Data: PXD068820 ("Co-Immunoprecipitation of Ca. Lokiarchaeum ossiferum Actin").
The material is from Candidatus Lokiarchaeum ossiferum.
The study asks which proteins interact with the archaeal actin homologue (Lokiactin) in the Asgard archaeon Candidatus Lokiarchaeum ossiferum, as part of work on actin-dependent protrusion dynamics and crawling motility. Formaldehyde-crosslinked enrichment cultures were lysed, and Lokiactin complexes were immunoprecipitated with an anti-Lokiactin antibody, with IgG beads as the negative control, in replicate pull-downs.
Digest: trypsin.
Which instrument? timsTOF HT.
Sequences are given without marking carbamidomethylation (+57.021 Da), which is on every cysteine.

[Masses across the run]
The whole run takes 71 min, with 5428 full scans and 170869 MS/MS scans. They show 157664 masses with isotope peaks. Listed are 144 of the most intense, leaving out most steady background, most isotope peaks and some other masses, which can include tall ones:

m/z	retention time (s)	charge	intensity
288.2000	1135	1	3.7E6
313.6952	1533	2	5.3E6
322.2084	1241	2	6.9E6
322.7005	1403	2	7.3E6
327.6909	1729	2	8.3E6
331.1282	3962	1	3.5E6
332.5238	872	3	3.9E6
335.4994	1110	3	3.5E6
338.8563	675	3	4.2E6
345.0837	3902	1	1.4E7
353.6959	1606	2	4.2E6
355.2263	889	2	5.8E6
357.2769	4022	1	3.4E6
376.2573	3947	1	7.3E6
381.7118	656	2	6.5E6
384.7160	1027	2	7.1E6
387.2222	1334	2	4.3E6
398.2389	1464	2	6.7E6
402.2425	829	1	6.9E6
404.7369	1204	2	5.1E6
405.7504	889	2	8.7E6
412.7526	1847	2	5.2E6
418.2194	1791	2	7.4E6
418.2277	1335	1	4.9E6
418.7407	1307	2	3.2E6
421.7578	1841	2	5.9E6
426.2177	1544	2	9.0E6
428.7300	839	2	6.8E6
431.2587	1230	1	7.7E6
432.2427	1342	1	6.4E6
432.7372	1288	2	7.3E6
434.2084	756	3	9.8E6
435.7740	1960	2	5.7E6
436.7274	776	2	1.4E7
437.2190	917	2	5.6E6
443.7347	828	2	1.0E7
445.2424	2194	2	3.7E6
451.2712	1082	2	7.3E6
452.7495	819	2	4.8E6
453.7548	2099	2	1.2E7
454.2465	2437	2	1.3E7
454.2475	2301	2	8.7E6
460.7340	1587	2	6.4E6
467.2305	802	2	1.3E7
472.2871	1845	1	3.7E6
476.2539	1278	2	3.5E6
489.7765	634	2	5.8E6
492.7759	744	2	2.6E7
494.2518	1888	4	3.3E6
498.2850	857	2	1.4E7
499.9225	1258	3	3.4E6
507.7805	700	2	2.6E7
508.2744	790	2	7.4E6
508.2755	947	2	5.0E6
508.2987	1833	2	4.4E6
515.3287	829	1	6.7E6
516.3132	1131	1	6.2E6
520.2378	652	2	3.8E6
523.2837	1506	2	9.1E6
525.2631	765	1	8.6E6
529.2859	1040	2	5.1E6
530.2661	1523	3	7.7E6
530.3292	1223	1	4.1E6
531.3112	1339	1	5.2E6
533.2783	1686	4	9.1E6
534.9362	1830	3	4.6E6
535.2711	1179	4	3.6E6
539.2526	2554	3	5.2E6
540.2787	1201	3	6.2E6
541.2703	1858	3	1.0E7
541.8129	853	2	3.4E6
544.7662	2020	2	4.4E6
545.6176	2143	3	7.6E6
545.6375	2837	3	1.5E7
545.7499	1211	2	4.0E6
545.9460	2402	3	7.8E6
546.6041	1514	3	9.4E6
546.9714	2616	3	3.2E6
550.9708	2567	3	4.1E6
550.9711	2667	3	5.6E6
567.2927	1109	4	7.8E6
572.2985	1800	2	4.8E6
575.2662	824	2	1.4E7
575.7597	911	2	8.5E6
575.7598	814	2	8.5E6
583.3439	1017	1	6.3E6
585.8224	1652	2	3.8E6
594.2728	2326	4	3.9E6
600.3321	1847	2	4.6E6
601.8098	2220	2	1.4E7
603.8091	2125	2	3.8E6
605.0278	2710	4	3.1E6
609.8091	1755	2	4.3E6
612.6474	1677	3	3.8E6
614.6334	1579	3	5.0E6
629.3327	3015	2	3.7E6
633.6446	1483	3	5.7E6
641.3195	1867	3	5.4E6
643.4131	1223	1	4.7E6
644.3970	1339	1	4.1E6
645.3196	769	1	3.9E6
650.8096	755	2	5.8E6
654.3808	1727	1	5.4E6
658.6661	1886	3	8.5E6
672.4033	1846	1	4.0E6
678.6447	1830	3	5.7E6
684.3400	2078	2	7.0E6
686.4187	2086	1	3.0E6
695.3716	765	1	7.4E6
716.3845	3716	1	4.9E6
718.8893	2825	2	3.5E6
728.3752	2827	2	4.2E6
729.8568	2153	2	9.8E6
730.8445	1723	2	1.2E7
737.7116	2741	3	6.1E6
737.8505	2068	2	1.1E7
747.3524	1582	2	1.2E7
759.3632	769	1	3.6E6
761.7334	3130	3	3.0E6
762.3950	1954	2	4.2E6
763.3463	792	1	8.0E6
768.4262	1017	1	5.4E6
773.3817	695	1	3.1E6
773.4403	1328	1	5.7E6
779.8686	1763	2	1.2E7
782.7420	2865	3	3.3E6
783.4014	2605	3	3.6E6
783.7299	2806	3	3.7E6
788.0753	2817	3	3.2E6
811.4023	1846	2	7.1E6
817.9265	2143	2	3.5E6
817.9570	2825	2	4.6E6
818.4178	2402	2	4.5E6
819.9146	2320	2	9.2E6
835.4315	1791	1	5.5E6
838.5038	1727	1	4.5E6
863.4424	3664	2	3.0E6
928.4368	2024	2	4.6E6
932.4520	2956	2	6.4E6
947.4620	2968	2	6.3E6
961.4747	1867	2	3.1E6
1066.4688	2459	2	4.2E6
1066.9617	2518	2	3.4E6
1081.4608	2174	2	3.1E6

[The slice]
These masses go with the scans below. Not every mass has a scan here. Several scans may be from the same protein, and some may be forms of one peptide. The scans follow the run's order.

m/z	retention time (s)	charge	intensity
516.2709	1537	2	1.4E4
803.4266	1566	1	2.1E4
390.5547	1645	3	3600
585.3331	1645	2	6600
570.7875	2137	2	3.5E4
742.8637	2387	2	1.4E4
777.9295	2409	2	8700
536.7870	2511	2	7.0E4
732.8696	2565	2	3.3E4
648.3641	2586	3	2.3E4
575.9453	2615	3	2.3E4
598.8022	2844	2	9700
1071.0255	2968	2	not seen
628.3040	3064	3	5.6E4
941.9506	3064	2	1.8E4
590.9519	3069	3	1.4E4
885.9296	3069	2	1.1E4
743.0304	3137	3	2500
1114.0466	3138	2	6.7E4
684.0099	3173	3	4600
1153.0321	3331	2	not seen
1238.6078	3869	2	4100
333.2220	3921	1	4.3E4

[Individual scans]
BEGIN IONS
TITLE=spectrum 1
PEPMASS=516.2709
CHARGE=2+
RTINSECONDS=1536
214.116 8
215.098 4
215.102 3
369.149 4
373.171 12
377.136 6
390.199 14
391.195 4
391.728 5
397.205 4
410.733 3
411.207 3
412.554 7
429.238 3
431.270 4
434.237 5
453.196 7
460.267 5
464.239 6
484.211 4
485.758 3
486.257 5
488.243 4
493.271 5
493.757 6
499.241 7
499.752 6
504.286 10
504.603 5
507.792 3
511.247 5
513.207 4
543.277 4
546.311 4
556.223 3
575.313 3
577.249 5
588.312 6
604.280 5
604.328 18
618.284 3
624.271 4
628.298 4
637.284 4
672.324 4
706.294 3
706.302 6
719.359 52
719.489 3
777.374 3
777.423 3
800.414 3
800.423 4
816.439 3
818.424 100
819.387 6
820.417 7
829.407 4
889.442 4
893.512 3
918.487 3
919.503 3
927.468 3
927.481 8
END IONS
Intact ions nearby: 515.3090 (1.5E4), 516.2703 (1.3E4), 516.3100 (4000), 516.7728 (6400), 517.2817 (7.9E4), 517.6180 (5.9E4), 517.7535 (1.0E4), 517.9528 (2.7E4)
Hits:
1. NVVDTINEK, almost certain
Source protein: Large ribosomal subunit protein uL11 (rpl11, A0ABY6HYH7)
Fragment matches: b2 = 214.12, VD internal = 215.10, y3-NH3 = 373.17, y3 = 390.20, y4-NH3 = 486.26, b5-H2O = 511.25, y5 = 604.33, y6 = 719.36, y7-H2O = 800.41, y7 = 818.42

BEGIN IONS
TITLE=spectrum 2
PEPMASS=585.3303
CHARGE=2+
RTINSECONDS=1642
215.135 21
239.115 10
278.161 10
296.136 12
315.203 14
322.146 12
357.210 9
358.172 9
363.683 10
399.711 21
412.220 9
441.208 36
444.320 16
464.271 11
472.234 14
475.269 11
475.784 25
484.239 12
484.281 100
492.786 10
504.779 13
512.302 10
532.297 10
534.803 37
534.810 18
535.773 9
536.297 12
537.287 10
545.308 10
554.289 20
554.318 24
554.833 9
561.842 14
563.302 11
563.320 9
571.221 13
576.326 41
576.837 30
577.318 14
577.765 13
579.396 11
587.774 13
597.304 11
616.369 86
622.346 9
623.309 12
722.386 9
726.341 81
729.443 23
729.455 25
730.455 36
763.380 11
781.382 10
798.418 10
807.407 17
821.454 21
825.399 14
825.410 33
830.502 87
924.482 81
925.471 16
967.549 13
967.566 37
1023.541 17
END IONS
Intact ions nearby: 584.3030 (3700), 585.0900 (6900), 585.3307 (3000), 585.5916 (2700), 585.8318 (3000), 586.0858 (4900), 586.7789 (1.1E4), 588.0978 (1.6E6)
Hits:
1. TTHTIGDVVVK, almost certain
Source protein: 50S ribosomal protein L6 (NEF87_003552, A0ABY6HUS0)
Fragment matches: TH internal = 239.12, b3-H2O = 322.15, b4 = 441.21, y4 = 444.32, y9-H2O++ = 475.27, y9++ = 484.28, y10++ = 534.80, b5 = 554.29, parent-H2O++ = 576.33, y6 = 616.37, b7 = 726.34, y7 = 729.46, b8-H2O = 807.41, b8 = 825.41, y8 = 830.50, b9 = 924.48, y9 = 967.55, b10 = 1023.54

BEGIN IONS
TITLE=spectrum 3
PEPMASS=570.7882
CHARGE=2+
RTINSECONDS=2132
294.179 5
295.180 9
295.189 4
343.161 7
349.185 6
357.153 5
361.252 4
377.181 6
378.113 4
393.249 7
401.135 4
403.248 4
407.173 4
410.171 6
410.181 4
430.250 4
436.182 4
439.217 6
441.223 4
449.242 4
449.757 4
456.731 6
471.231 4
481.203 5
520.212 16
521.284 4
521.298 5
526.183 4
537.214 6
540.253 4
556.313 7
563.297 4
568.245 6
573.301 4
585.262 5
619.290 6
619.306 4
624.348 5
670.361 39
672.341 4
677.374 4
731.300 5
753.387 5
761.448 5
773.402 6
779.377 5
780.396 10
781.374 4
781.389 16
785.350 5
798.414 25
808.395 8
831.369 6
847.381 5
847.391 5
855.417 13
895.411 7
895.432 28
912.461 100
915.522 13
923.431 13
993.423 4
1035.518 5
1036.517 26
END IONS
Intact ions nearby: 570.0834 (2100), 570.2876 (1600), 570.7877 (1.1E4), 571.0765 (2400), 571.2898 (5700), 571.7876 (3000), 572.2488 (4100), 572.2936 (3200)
Hits:
1. DINQNYVFK, almost certain
Source protein: SCP2 domain-containing protein (NEF87_001315, A0ABY6HND2)
Fragment matches: y2 = 294.18, b3 = 343.16, NQN internal = 357.15, NYV internal = 377.18, y3 = 393.25, y7++ = 456.73, NQNY internal = 520.21, y4 = 556.31, b5 = 585.26, y5 = 670.36, b6-NH3 = 731.30, y6-NH3 = 781.39, y6 = 798.41, b7 = 847.39, y7-NH3 = 895.43, y7 = 912.46

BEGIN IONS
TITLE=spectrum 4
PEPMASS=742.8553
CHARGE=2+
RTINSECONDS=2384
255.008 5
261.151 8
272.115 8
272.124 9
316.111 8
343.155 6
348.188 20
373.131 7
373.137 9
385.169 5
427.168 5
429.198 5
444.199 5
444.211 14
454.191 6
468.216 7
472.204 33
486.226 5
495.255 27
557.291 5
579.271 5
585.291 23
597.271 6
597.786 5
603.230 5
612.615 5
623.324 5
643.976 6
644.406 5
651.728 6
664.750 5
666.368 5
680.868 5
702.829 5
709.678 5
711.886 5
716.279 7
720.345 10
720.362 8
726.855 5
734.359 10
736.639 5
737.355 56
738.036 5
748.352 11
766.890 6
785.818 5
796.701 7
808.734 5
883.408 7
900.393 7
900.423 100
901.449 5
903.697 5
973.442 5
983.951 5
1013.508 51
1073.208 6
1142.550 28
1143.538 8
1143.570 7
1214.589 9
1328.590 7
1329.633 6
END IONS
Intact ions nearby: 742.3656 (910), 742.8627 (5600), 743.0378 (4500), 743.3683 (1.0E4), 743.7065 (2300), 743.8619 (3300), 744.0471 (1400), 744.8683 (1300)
Hits:
1. GVDAEIYNQFSNK, almost certain
Source protein: Uncharacterized protein (NEF87_000650, A0ABY6HLI5)
Fragment matches: b3 = 272.12, y3 = 348.19, DAEI internal = 429.20, a5 = 444.21, b5-H2O = 454.19, b5 = 472.20, y4 = 495.26, a6 = 557.29, b6 = 585.29, y5 = 623.32, a7 = 720.36, y6 = 737.36, b7 = 748.35, y7-NH3 = 883.41, y7 = 900.42, y8 = 1013.51, y9 = 1142.55

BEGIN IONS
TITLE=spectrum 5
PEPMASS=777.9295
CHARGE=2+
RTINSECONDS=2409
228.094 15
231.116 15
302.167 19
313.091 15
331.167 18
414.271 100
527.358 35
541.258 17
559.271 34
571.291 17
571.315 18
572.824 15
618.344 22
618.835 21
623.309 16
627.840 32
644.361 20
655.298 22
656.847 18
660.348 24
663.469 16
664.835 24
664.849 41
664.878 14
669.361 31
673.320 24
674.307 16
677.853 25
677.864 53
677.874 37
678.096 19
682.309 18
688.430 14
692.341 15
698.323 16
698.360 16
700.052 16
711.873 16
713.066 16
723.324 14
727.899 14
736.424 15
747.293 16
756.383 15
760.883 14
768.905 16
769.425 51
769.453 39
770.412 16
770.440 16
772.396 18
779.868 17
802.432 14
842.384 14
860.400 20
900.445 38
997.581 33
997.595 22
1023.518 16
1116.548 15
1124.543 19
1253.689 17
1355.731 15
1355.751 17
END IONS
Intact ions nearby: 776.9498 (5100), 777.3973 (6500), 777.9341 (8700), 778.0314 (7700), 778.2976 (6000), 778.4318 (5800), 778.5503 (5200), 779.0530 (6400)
Hits:
1. TVTQENLNQLPGIK, almost certain
Source protein: DNA-directed RNA polymerase subunit Rpo12 (rpo12, A0ABY6HS71)
Fragment matches: b3 = 302.17, y4 = 414.27, y5 = 527.36, b5-H2O = 541.26, b5 = 559.27, y11-H2O++ = 618.34, y11-NH3++ = 618.84, b6-H2O = 655.30, y12-NH3++ = 669.36, b6 = 673.32, y12++ = 677.87, parent-NH3++ = 769.43, y7 = 769.45, b8 = 900.45, b10-NH3 = 1124.54, y11 = 1253.69

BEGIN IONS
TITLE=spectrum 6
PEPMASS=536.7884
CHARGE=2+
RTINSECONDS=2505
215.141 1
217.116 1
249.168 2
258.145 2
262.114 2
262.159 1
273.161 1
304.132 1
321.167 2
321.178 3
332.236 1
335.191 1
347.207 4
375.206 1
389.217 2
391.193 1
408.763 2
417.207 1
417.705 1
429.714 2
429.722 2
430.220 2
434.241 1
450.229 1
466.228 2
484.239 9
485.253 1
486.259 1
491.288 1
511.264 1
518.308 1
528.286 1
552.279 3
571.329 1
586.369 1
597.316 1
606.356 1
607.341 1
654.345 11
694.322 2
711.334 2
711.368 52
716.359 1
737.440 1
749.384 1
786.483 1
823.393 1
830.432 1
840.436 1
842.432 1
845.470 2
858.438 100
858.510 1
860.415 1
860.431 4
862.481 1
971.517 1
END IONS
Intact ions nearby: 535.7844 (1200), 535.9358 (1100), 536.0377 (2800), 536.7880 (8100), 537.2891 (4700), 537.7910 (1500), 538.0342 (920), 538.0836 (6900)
Hits:
1. TLFGGIYSSK, almost certain
Source protein: SCP2 domain-containing protein (NEF87_001315, A0ABY6HND2)
Fragment matches: b2 = 215.14, y2-NH3 = 217.12, y3 = 321.18, y8++ = 429.72, y4-H2O = 466.23, y4 = 484.24, y9++ = 486.26, b6-H2O = 571.33, y5 = 597.32, y6 = 654.35, y7 = 711.37, y8-H2O = 840.44, y8 = 858.44, y9 = 971.52

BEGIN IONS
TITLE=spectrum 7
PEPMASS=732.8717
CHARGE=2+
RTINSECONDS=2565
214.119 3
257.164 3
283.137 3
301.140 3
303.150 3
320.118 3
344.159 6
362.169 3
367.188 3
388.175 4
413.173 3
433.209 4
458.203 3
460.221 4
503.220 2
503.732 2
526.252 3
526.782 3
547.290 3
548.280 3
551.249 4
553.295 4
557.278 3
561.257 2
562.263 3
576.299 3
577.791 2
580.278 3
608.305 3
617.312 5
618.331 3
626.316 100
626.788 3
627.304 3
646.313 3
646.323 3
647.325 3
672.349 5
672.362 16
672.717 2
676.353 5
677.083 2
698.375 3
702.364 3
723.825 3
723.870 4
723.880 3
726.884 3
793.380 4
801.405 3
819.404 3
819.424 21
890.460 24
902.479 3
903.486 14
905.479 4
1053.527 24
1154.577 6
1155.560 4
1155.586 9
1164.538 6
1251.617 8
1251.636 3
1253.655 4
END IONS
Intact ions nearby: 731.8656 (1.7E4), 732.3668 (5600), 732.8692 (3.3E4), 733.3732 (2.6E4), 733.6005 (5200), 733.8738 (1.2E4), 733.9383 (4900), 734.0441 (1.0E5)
Hits:
1. GGVPTYAFPEEAVK, highly likely
Source protein: Acetate--CoA ligase [ADP-forming] I (NEF87_001703, A0ABY6HPG9)
Fragment matches: b3 = 214.12, PTY-H2O internal = 344.16, PTY internal = 362.17, PTYA internal = 433.21, PEEAV internal = 526.25, b6-H2O = 557.28, y10++ = 577.79, PTYAF internal = 580.28, y11-H2O++ = 617.31, y11++ = 626.32, b7 = 646.32, y6 = 672.36, parent-H2O++ = 723.87, b8 = 793.38, y7-H2O = 801.41, y7 = 819.42, y8 = 890.46, y9 = 1053.53, y10 = 1154.58, y10 13C = 1155.59, y11 = 1251.62

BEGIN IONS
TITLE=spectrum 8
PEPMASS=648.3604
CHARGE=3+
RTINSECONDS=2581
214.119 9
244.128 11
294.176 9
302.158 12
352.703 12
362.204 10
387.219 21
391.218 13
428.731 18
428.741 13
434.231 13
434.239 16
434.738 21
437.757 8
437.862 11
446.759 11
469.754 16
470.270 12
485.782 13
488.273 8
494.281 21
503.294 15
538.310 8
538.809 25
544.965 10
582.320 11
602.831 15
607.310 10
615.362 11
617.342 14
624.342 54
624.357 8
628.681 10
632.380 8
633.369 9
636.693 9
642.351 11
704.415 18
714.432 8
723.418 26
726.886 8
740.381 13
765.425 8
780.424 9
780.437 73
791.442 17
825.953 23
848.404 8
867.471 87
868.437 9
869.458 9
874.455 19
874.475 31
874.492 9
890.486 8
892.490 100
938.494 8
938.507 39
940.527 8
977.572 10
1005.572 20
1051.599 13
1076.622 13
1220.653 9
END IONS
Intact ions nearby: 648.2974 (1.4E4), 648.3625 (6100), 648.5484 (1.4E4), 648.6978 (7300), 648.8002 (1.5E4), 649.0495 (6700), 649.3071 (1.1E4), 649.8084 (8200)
Hits:
1. (+43.01)-LLIYSASTLASGVSSRFK, highly likely
Fragment matches: SGV internal = 244.13, y2 = 294.18, y6++ = 362.20, y8++ = 434.24, y9++ = 469.75, y5-NH3 = 607.31, b5-H2O = 615.36, y5 = 624.34, b5 = 633.37, parent-H2O+++ = 642.35, y6 = 723.42, y7 = 780.44, b7 = 791.44, y8 = 867.47, b8-H2O = 874.48, b8 = 892.49, y9 = 938.51, a9 = 977.57, b9 = 1005.57, y10 = 1051.60, b12 = 1220.65

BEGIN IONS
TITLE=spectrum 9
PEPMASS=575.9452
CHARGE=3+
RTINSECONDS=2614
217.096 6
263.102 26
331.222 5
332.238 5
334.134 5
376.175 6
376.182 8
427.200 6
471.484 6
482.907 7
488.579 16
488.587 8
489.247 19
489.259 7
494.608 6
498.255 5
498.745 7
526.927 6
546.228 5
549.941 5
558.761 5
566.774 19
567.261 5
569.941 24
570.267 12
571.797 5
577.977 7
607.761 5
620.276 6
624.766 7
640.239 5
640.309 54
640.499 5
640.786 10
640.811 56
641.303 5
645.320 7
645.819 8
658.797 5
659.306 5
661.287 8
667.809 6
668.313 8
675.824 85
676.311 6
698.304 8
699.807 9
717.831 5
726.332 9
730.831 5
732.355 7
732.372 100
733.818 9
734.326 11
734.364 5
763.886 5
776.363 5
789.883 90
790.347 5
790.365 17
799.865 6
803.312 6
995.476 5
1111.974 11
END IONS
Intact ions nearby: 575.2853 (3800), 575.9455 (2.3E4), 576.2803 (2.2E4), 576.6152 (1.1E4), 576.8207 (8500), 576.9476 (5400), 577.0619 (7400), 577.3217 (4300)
Hits:
1. FDLAFHYDRDDALK, almost certain
Source protein: Acetate--CoA ligase [ADP-forming] I (NEF87_001703, A0ABY6HPG9)
Fragment matches: b2 = 263.10, b3 = 376.18, y12+++ = 488.58, y8-H2O++ = 489.25, y13+++ = 526.93, y9++ = 566.77, parent-H2O+++ = 569.94, parent-NH3+++ = 570.27, y10++ = 640.31, b10++ = 640.79, y10++ 13C = 640.81, y11++ = 675.82, b11++ = 698.30, y12++ = 732.37, b12++ = 733.82, b12++ 13C = 734.33, y13++ = 789.88, b13++ = 790.37, y8 = 995.48

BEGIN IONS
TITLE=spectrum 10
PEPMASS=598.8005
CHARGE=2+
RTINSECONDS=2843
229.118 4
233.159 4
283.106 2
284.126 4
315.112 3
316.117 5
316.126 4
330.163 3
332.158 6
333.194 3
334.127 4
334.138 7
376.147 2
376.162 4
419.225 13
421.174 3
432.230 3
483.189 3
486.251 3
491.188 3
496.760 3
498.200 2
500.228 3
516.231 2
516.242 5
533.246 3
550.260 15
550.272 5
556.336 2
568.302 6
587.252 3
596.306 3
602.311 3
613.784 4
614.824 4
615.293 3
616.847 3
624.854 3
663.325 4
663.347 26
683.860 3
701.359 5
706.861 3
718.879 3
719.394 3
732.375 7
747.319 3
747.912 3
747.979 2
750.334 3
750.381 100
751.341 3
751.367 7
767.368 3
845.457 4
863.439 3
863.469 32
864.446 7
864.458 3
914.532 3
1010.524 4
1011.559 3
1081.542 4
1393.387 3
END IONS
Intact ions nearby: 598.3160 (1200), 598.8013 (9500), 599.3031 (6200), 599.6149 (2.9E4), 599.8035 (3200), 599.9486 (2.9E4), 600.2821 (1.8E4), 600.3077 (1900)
Hits:
1. DAFISIMSNAK, almost certain
Source protein: Acetate--CoA ligase [ADP-forming] I (NEF87_001703, A0ABY6HPG9)
Fragment matches: b3-H2O = 316.13, b3 = 334.14, y4 = 419.23, y8++ = 432.23, y9-H2O++ = 496.76, b5-H2O = 516.24, y5-NH3 = 533.25, y5 = 550.26, y6 = 663.35, y7-H2O = 732.38, y7 = 750.38, y8-H2O = 845.46, y8 = 863.47, y9 = 1010.52

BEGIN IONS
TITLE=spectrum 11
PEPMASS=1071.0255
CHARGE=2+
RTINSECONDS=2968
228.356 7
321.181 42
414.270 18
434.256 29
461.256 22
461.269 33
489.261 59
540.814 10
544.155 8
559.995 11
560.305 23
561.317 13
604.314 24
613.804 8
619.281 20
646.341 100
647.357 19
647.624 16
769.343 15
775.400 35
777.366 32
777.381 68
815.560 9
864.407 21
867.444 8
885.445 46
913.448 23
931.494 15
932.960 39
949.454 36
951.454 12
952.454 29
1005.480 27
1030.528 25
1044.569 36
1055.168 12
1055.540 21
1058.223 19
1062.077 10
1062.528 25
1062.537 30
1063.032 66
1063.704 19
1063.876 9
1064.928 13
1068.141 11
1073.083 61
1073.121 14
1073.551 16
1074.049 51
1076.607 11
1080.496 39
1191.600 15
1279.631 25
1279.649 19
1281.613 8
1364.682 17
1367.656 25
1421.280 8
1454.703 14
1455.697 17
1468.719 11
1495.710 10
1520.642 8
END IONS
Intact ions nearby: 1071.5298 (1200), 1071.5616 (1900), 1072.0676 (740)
Hits:
1. FEVLAQSSSLQSSMPDLSSK, almost certain
Source protein: ABC3 transporter permease protein domain-containing protein (NEF87_000118, A0ABY6HKK8)
Fragment matches: y3 = 321.18, y4 = 434.26, b4 = 489.26, b5 = 560.31, y6 = 646.34, b7 = 775.40, y7 = 777.38, y8 = 864.41, y18++ = 932.96, b9 = 949.45, y9 = 951.45, parent-NH3++ = 1062.53, b10 = 1062.54, y12 = 1279.63, b13 = 1364.68, b14 = 1495.71

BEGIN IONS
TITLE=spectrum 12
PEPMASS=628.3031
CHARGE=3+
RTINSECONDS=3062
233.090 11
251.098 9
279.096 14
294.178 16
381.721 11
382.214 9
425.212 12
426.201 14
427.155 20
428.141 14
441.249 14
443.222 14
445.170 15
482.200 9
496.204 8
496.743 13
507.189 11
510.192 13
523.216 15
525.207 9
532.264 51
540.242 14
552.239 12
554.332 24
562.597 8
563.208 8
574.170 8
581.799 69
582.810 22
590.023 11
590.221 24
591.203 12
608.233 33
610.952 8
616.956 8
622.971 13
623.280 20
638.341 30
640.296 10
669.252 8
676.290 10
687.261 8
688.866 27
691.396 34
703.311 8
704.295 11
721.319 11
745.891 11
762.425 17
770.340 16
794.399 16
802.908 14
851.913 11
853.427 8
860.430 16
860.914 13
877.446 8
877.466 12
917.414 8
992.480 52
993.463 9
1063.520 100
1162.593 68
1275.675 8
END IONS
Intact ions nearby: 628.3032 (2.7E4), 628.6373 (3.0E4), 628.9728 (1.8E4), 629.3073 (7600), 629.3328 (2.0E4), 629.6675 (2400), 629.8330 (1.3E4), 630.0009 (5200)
Hits:
1. YDNNTLVADDAHLFFK, almost certain
Source protein: SCP2 domain-containing protein (NEF87_001315, A0ABY6HND2)
Fragment matches: a2 = 251.10, b2 = 279.10, y2 = 294.18, y6++ = 381.72, y3 = 441.25, DNNT internal = 445.17, y8++ = 496.74, b4 = 507.19, y9++ = 532.26, y4 = 554.33, y10++ = 581.80, b5-H2O = 590.22, b5-NH3 = 591.20, b5 = 608.23, y11++ = 638.34, y12++ = 688.87, y5 = 691.40, b6-H2O = 703.31, b6-NH3 = 704.30, b6 = 721.32, y13++ = 745.89, y6 = 762.43, y14-NH3++ = 794.40, y14++ = 802.91, y15-NH3++ = 851.91, y15++ = 860.43, y7 = 877.47, y8 = 992.48, y9 = 1063.52, y10 = 1162.59, y11 = 1275.68

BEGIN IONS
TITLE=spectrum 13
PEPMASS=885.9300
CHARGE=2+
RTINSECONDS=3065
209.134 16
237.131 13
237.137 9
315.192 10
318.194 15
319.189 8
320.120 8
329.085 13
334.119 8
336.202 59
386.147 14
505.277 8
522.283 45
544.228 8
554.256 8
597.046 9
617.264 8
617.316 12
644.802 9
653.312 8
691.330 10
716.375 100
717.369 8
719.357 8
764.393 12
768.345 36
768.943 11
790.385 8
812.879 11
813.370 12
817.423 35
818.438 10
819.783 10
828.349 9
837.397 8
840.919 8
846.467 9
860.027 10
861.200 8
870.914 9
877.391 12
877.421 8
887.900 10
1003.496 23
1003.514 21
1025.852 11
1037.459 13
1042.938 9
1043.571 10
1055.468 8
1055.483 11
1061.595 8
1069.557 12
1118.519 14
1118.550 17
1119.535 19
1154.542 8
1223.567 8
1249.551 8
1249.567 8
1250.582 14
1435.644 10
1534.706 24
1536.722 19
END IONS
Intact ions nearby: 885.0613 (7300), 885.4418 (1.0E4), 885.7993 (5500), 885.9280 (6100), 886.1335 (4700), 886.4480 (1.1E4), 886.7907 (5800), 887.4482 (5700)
Hits:
1. HVVWMDWTPACQLK, almost certain
Source protein: SCP2 domain-containing protein (NEF87_001315, A0ABY6HND2)
Fragment matches: b2 = 237.14, b3-H2O = 318.19, b3 = 336.20, b4 = 522.28, b5 = 653.31, y6 = 716.38, b6 = 768.35, b13++ = 812.88, y7 = 817.42, parent-NH3++ = 877.42, y8 = 1003.50, b8-H2O = 1037.46, b8 = 1055.48, y9 = 1118.52, b10 = 1223.57, y10 = 1249.57, y11 = 1435.64, y12 = 1534.71

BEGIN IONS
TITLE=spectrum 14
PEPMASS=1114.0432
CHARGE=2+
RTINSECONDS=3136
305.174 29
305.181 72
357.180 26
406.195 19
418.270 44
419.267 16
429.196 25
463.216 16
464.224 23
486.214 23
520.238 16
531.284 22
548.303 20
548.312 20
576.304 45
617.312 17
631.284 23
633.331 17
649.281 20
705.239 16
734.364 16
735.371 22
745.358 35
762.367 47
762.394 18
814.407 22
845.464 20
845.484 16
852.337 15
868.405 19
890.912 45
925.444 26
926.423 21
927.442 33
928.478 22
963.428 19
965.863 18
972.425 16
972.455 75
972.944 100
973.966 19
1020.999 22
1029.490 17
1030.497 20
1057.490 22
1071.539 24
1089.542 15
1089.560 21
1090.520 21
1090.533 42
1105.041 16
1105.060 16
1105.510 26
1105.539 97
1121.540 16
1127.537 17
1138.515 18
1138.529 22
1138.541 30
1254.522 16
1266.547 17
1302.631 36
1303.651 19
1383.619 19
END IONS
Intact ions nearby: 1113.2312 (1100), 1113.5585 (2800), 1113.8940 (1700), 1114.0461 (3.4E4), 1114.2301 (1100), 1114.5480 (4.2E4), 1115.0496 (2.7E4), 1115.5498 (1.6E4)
Hits:
1. IGIYEGEYNVDEANELLGTK, almost certain
Source protein: SCP2 domain-containing protein (NEF87_001315, A0ABY6HND2)
Fragment matches: y3 = 305.18, IYE internal = 406.20, y4 = 418.27, GIYE internal = 463.22, b5 = 576.30, b6 = 633.33, b7 = 762.37, y8 = 845.46, y16++ = 890.91, b8 = 925.44, y17-H2O++ = 963.43, y17++ = 972.46, y19++ = 1057.49, y10-H2O = 1071.54, y10 = 1089.54, parent-H2O++ = 1105.04, parent-NH3++ = 1105.54, b10 = 1138.54, y12 = 1302.63

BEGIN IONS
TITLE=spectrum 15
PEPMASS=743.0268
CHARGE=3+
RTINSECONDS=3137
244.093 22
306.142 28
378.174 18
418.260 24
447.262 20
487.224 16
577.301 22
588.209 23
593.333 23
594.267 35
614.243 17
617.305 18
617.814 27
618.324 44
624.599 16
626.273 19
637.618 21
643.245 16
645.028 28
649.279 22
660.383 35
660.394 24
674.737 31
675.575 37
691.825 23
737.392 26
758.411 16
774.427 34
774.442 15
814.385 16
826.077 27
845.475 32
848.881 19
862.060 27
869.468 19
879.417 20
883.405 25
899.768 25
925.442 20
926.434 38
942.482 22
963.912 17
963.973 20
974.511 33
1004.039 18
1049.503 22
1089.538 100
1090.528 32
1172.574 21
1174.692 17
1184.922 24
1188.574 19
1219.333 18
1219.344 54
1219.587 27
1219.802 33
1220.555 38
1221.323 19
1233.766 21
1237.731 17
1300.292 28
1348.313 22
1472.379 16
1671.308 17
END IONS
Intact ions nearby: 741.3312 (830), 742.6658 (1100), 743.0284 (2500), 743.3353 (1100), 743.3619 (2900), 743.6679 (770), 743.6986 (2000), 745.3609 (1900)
The same neutral mass as scan 14, at another charge and at about the same time. The peaks in common include that scan's b8, y4, y8 and y10.
Hits:
1. IGIYEGEYNVDEANELLGTK, highly likely
Source protein: SCP2 domain-containing protein (NEF87_001315, A0ABY6HND2)
Fragment matches: y4 = 418.26, b4 = 447.26, y6 = 660.39, y7 = 774.44, y8 = 845.48, b8 = 925.44, y9 = 974.51, y10 = 1089.54

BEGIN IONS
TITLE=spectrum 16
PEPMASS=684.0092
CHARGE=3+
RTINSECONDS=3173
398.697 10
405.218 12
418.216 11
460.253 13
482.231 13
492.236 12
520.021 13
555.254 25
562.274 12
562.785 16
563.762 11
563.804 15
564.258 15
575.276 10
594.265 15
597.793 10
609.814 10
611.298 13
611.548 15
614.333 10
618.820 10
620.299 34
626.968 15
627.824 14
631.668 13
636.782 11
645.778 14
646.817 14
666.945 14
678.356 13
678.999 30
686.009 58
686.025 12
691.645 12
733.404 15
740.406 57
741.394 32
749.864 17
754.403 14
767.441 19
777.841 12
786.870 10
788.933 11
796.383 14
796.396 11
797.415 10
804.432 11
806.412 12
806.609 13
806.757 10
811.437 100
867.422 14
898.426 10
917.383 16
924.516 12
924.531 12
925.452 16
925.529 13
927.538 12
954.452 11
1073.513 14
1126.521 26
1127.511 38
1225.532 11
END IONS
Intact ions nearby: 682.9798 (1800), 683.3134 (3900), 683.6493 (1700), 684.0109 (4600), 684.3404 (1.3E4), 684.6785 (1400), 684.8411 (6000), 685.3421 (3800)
Hits:
1. AASSHTGALAGSDIAFDLAFK, highly likely
Source protein: Acetate--CoA ligase [ADP-forming] I (NEF87_001703, A0ABY6HPG9)
Fragment matches: b9++ = 398.70, b6 = 555.25, b13++ = 563.76, b7-H2O = 594.27, b14-H2O++ = 611.30, y12-H2O++ = 618.82, b14++ = 620.30, y12++ = 627.82, b15-H2O++ = 646.82, y6 = 740.41, b17++ = 786.87, b9 = 796.40, y7 = 811.44, b10 = 867.42, y8 = 924.52, b13 = 1126.52

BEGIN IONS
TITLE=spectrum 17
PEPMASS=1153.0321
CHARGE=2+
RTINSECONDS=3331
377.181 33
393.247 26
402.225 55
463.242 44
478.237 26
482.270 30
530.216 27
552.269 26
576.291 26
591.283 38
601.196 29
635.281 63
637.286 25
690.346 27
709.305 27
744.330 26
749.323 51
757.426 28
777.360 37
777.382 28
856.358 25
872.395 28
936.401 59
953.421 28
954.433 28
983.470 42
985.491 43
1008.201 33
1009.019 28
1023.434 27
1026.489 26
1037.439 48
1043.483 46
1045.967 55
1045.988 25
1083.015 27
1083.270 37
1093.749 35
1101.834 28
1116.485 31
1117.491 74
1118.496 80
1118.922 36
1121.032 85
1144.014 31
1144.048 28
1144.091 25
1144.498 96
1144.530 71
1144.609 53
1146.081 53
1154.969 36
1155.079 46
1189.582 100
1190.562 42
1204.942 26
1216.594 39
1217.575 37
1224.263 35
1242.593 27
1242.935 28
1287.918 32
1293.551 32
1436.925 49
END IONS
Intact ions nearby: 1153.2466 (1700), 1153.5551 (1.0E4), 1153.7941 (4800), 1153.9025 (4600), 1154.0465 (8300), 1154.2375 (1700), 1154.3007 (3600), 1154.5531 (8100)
Hits:
1. LTCM(+15.99)INGFYPSDISVEWEK, highly likely
Fragment matches: y4 = 591.28, b5 = 635.28, y5 = 690.35, b6 = 749.32, y6 = 777.38, b8-NH3 = 936.40, b8 = 953.42, y17-NH3++ = 1037.44, y17++ = 1045.97, b9 = 1116.49, parent-CH4SO++ = 1121.03, parent-H2O++ = 1144.01, parent-NH3++ = 1144.53, y10 = 1189.58

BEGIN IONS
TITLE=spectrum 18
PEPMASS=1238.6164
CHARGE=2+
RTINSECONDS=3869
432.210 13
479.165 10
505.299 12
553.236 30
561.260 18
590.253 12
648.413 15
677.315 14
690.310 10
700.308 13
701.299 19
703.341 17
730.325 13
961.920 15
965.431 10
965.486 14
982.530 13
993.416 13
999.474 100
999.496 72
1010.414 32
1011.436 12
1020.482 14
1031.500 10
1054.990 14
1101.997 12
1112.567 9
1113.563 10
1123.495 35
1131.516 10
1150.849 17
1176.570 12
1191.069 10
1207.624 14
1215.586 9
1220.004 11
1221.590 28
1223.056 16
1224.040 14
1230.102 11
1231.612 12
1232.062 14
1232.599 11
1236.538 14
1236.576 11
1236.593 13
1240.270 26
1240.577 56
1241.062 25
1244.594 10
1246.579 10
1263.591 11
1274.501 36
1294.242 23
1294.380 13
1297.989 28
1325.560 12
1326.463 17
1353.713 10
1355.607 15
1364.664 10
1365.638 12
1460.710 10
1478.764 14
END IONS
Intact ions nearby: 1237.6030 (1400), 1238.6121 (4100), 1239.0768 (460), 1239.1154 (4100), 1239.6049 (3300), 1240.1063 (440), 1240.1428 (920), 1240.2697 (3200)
Hits:
1. EQQNAFYEILQLPNLNEEQR, about even
Fragment matches: b5-H2O = 553.24, y4 = 561.26, b6-H2O = 700.31, b6-NH3 = 701.30, y8 = 999.50, b8 = 1010.41, y9 = 1112.57, y9 13C = 1113.56, b9 = 1123.50, parent-NH3++ = 1230.10, b10 = 1236.59, y11 = 1353.71, b11 = 1364.66, b12-NH3 = 1460.71

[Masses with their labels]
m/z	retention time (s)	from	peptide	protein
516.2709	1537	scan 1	NVVDTINEK	rpl11
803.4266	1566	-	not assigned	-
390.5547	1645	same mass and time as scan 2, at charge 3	TTHTIGDVVVK	50S ribosomal protein L6 (A0ABY6HUS0)
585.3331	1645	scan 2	TTHTIGDVVVK	50S ribosomal protein L6 (A0ABY6HUS0)
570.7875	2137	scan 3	DINQNYVFK	SCP2 domain-containing protein (A0ABY6HND2)
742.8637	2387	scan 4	GVDAEIYNQFSNK	Uncharacterized protein (A0ABY6HLI5)
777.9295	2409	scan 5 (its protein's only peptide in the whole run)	TVTQENLNQLPGIK	rpo12 (rests on one peptide)
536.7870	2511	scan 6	TLFGGIYSSK	SCP2 domain-containing protein (A0ABY6HND2)
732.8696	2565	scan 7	GGVPTYAFPEEAVK	Acetate--CoA ligase [ADP-forming] I (A0ABY6HPG9)
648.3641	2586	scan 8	(+43.01)-LLIYSASTLASGVSSRFK	-
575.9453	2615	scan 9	FDLAFHYDRDDALK	Acetate--CoA ligase [ADP-forming] I (A0ABY6HPG9)
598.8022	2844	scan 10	DAFISIMSNAK	Acetate--CoA ligase [ADP-forming] I (A0ABY6HPG9)
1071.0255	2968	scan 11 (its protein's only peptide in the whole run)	FEVLAQSSSLQSSMPDLSSK	ABC3 transporter permease protein domain-containing protein (A0ABY6HKK8) (rests on one peptide)
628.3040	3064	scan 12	YDNNTLVADDAHLFFK	SCP2 domain-containing protein (A0ABY6HND2)
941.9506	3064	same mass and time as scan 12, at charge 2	YDNNTLVADDAHLFFK	SCP2 domain-containing protein (A0ABY6HND2)
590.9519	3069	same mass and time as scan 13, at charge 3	HVVWMDWTPACQLK	SCP2 domain-containing protein (A0ABY6HND2)
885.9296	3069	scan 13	HVVWMDWTPACQLK	SCP2 domain-containing protein (A0ABY6HND2)
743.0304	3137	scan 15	IGIYEGEYNVDEANELLGTK	SCP2 domain-containing protein (A0ABY6HND2)
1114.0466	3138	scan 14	IGIYEGEYNVDEANELLGTK	SCP2 domain-containing protein (A0ABY6HND2)
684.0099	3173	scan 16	AASSHTGALAGSDIAFDLAFK	Acetate--CoA ligase [ADP-forming] I (A0ABY6HPG9)
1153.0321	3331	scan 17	LTCM(+15.99)INGFYPSDISVEWEK	-
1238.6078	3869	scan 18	EQQNAFYEILQLPNLNEEQR (only a guess)	-
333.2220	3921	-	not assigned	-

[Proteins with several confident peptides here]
- Scans 3, 6, 12, 13, 14 and 15: 5 peptides of SCP2 domain-containing protein (NEF87_001315, A0ABY6HND2). These scans cover residues 23-48, 81-89 and 97-130 of its 175 residues.
- Scans 7, 9, 10 and 16: 4 peptides of Acetate--CoA ligase [ADP-forming] I (NEF87_001703, A0ABY6HPG9). These scans cover residues 252-272, 432-445, 561-571 and 631-644 of its 714 residues.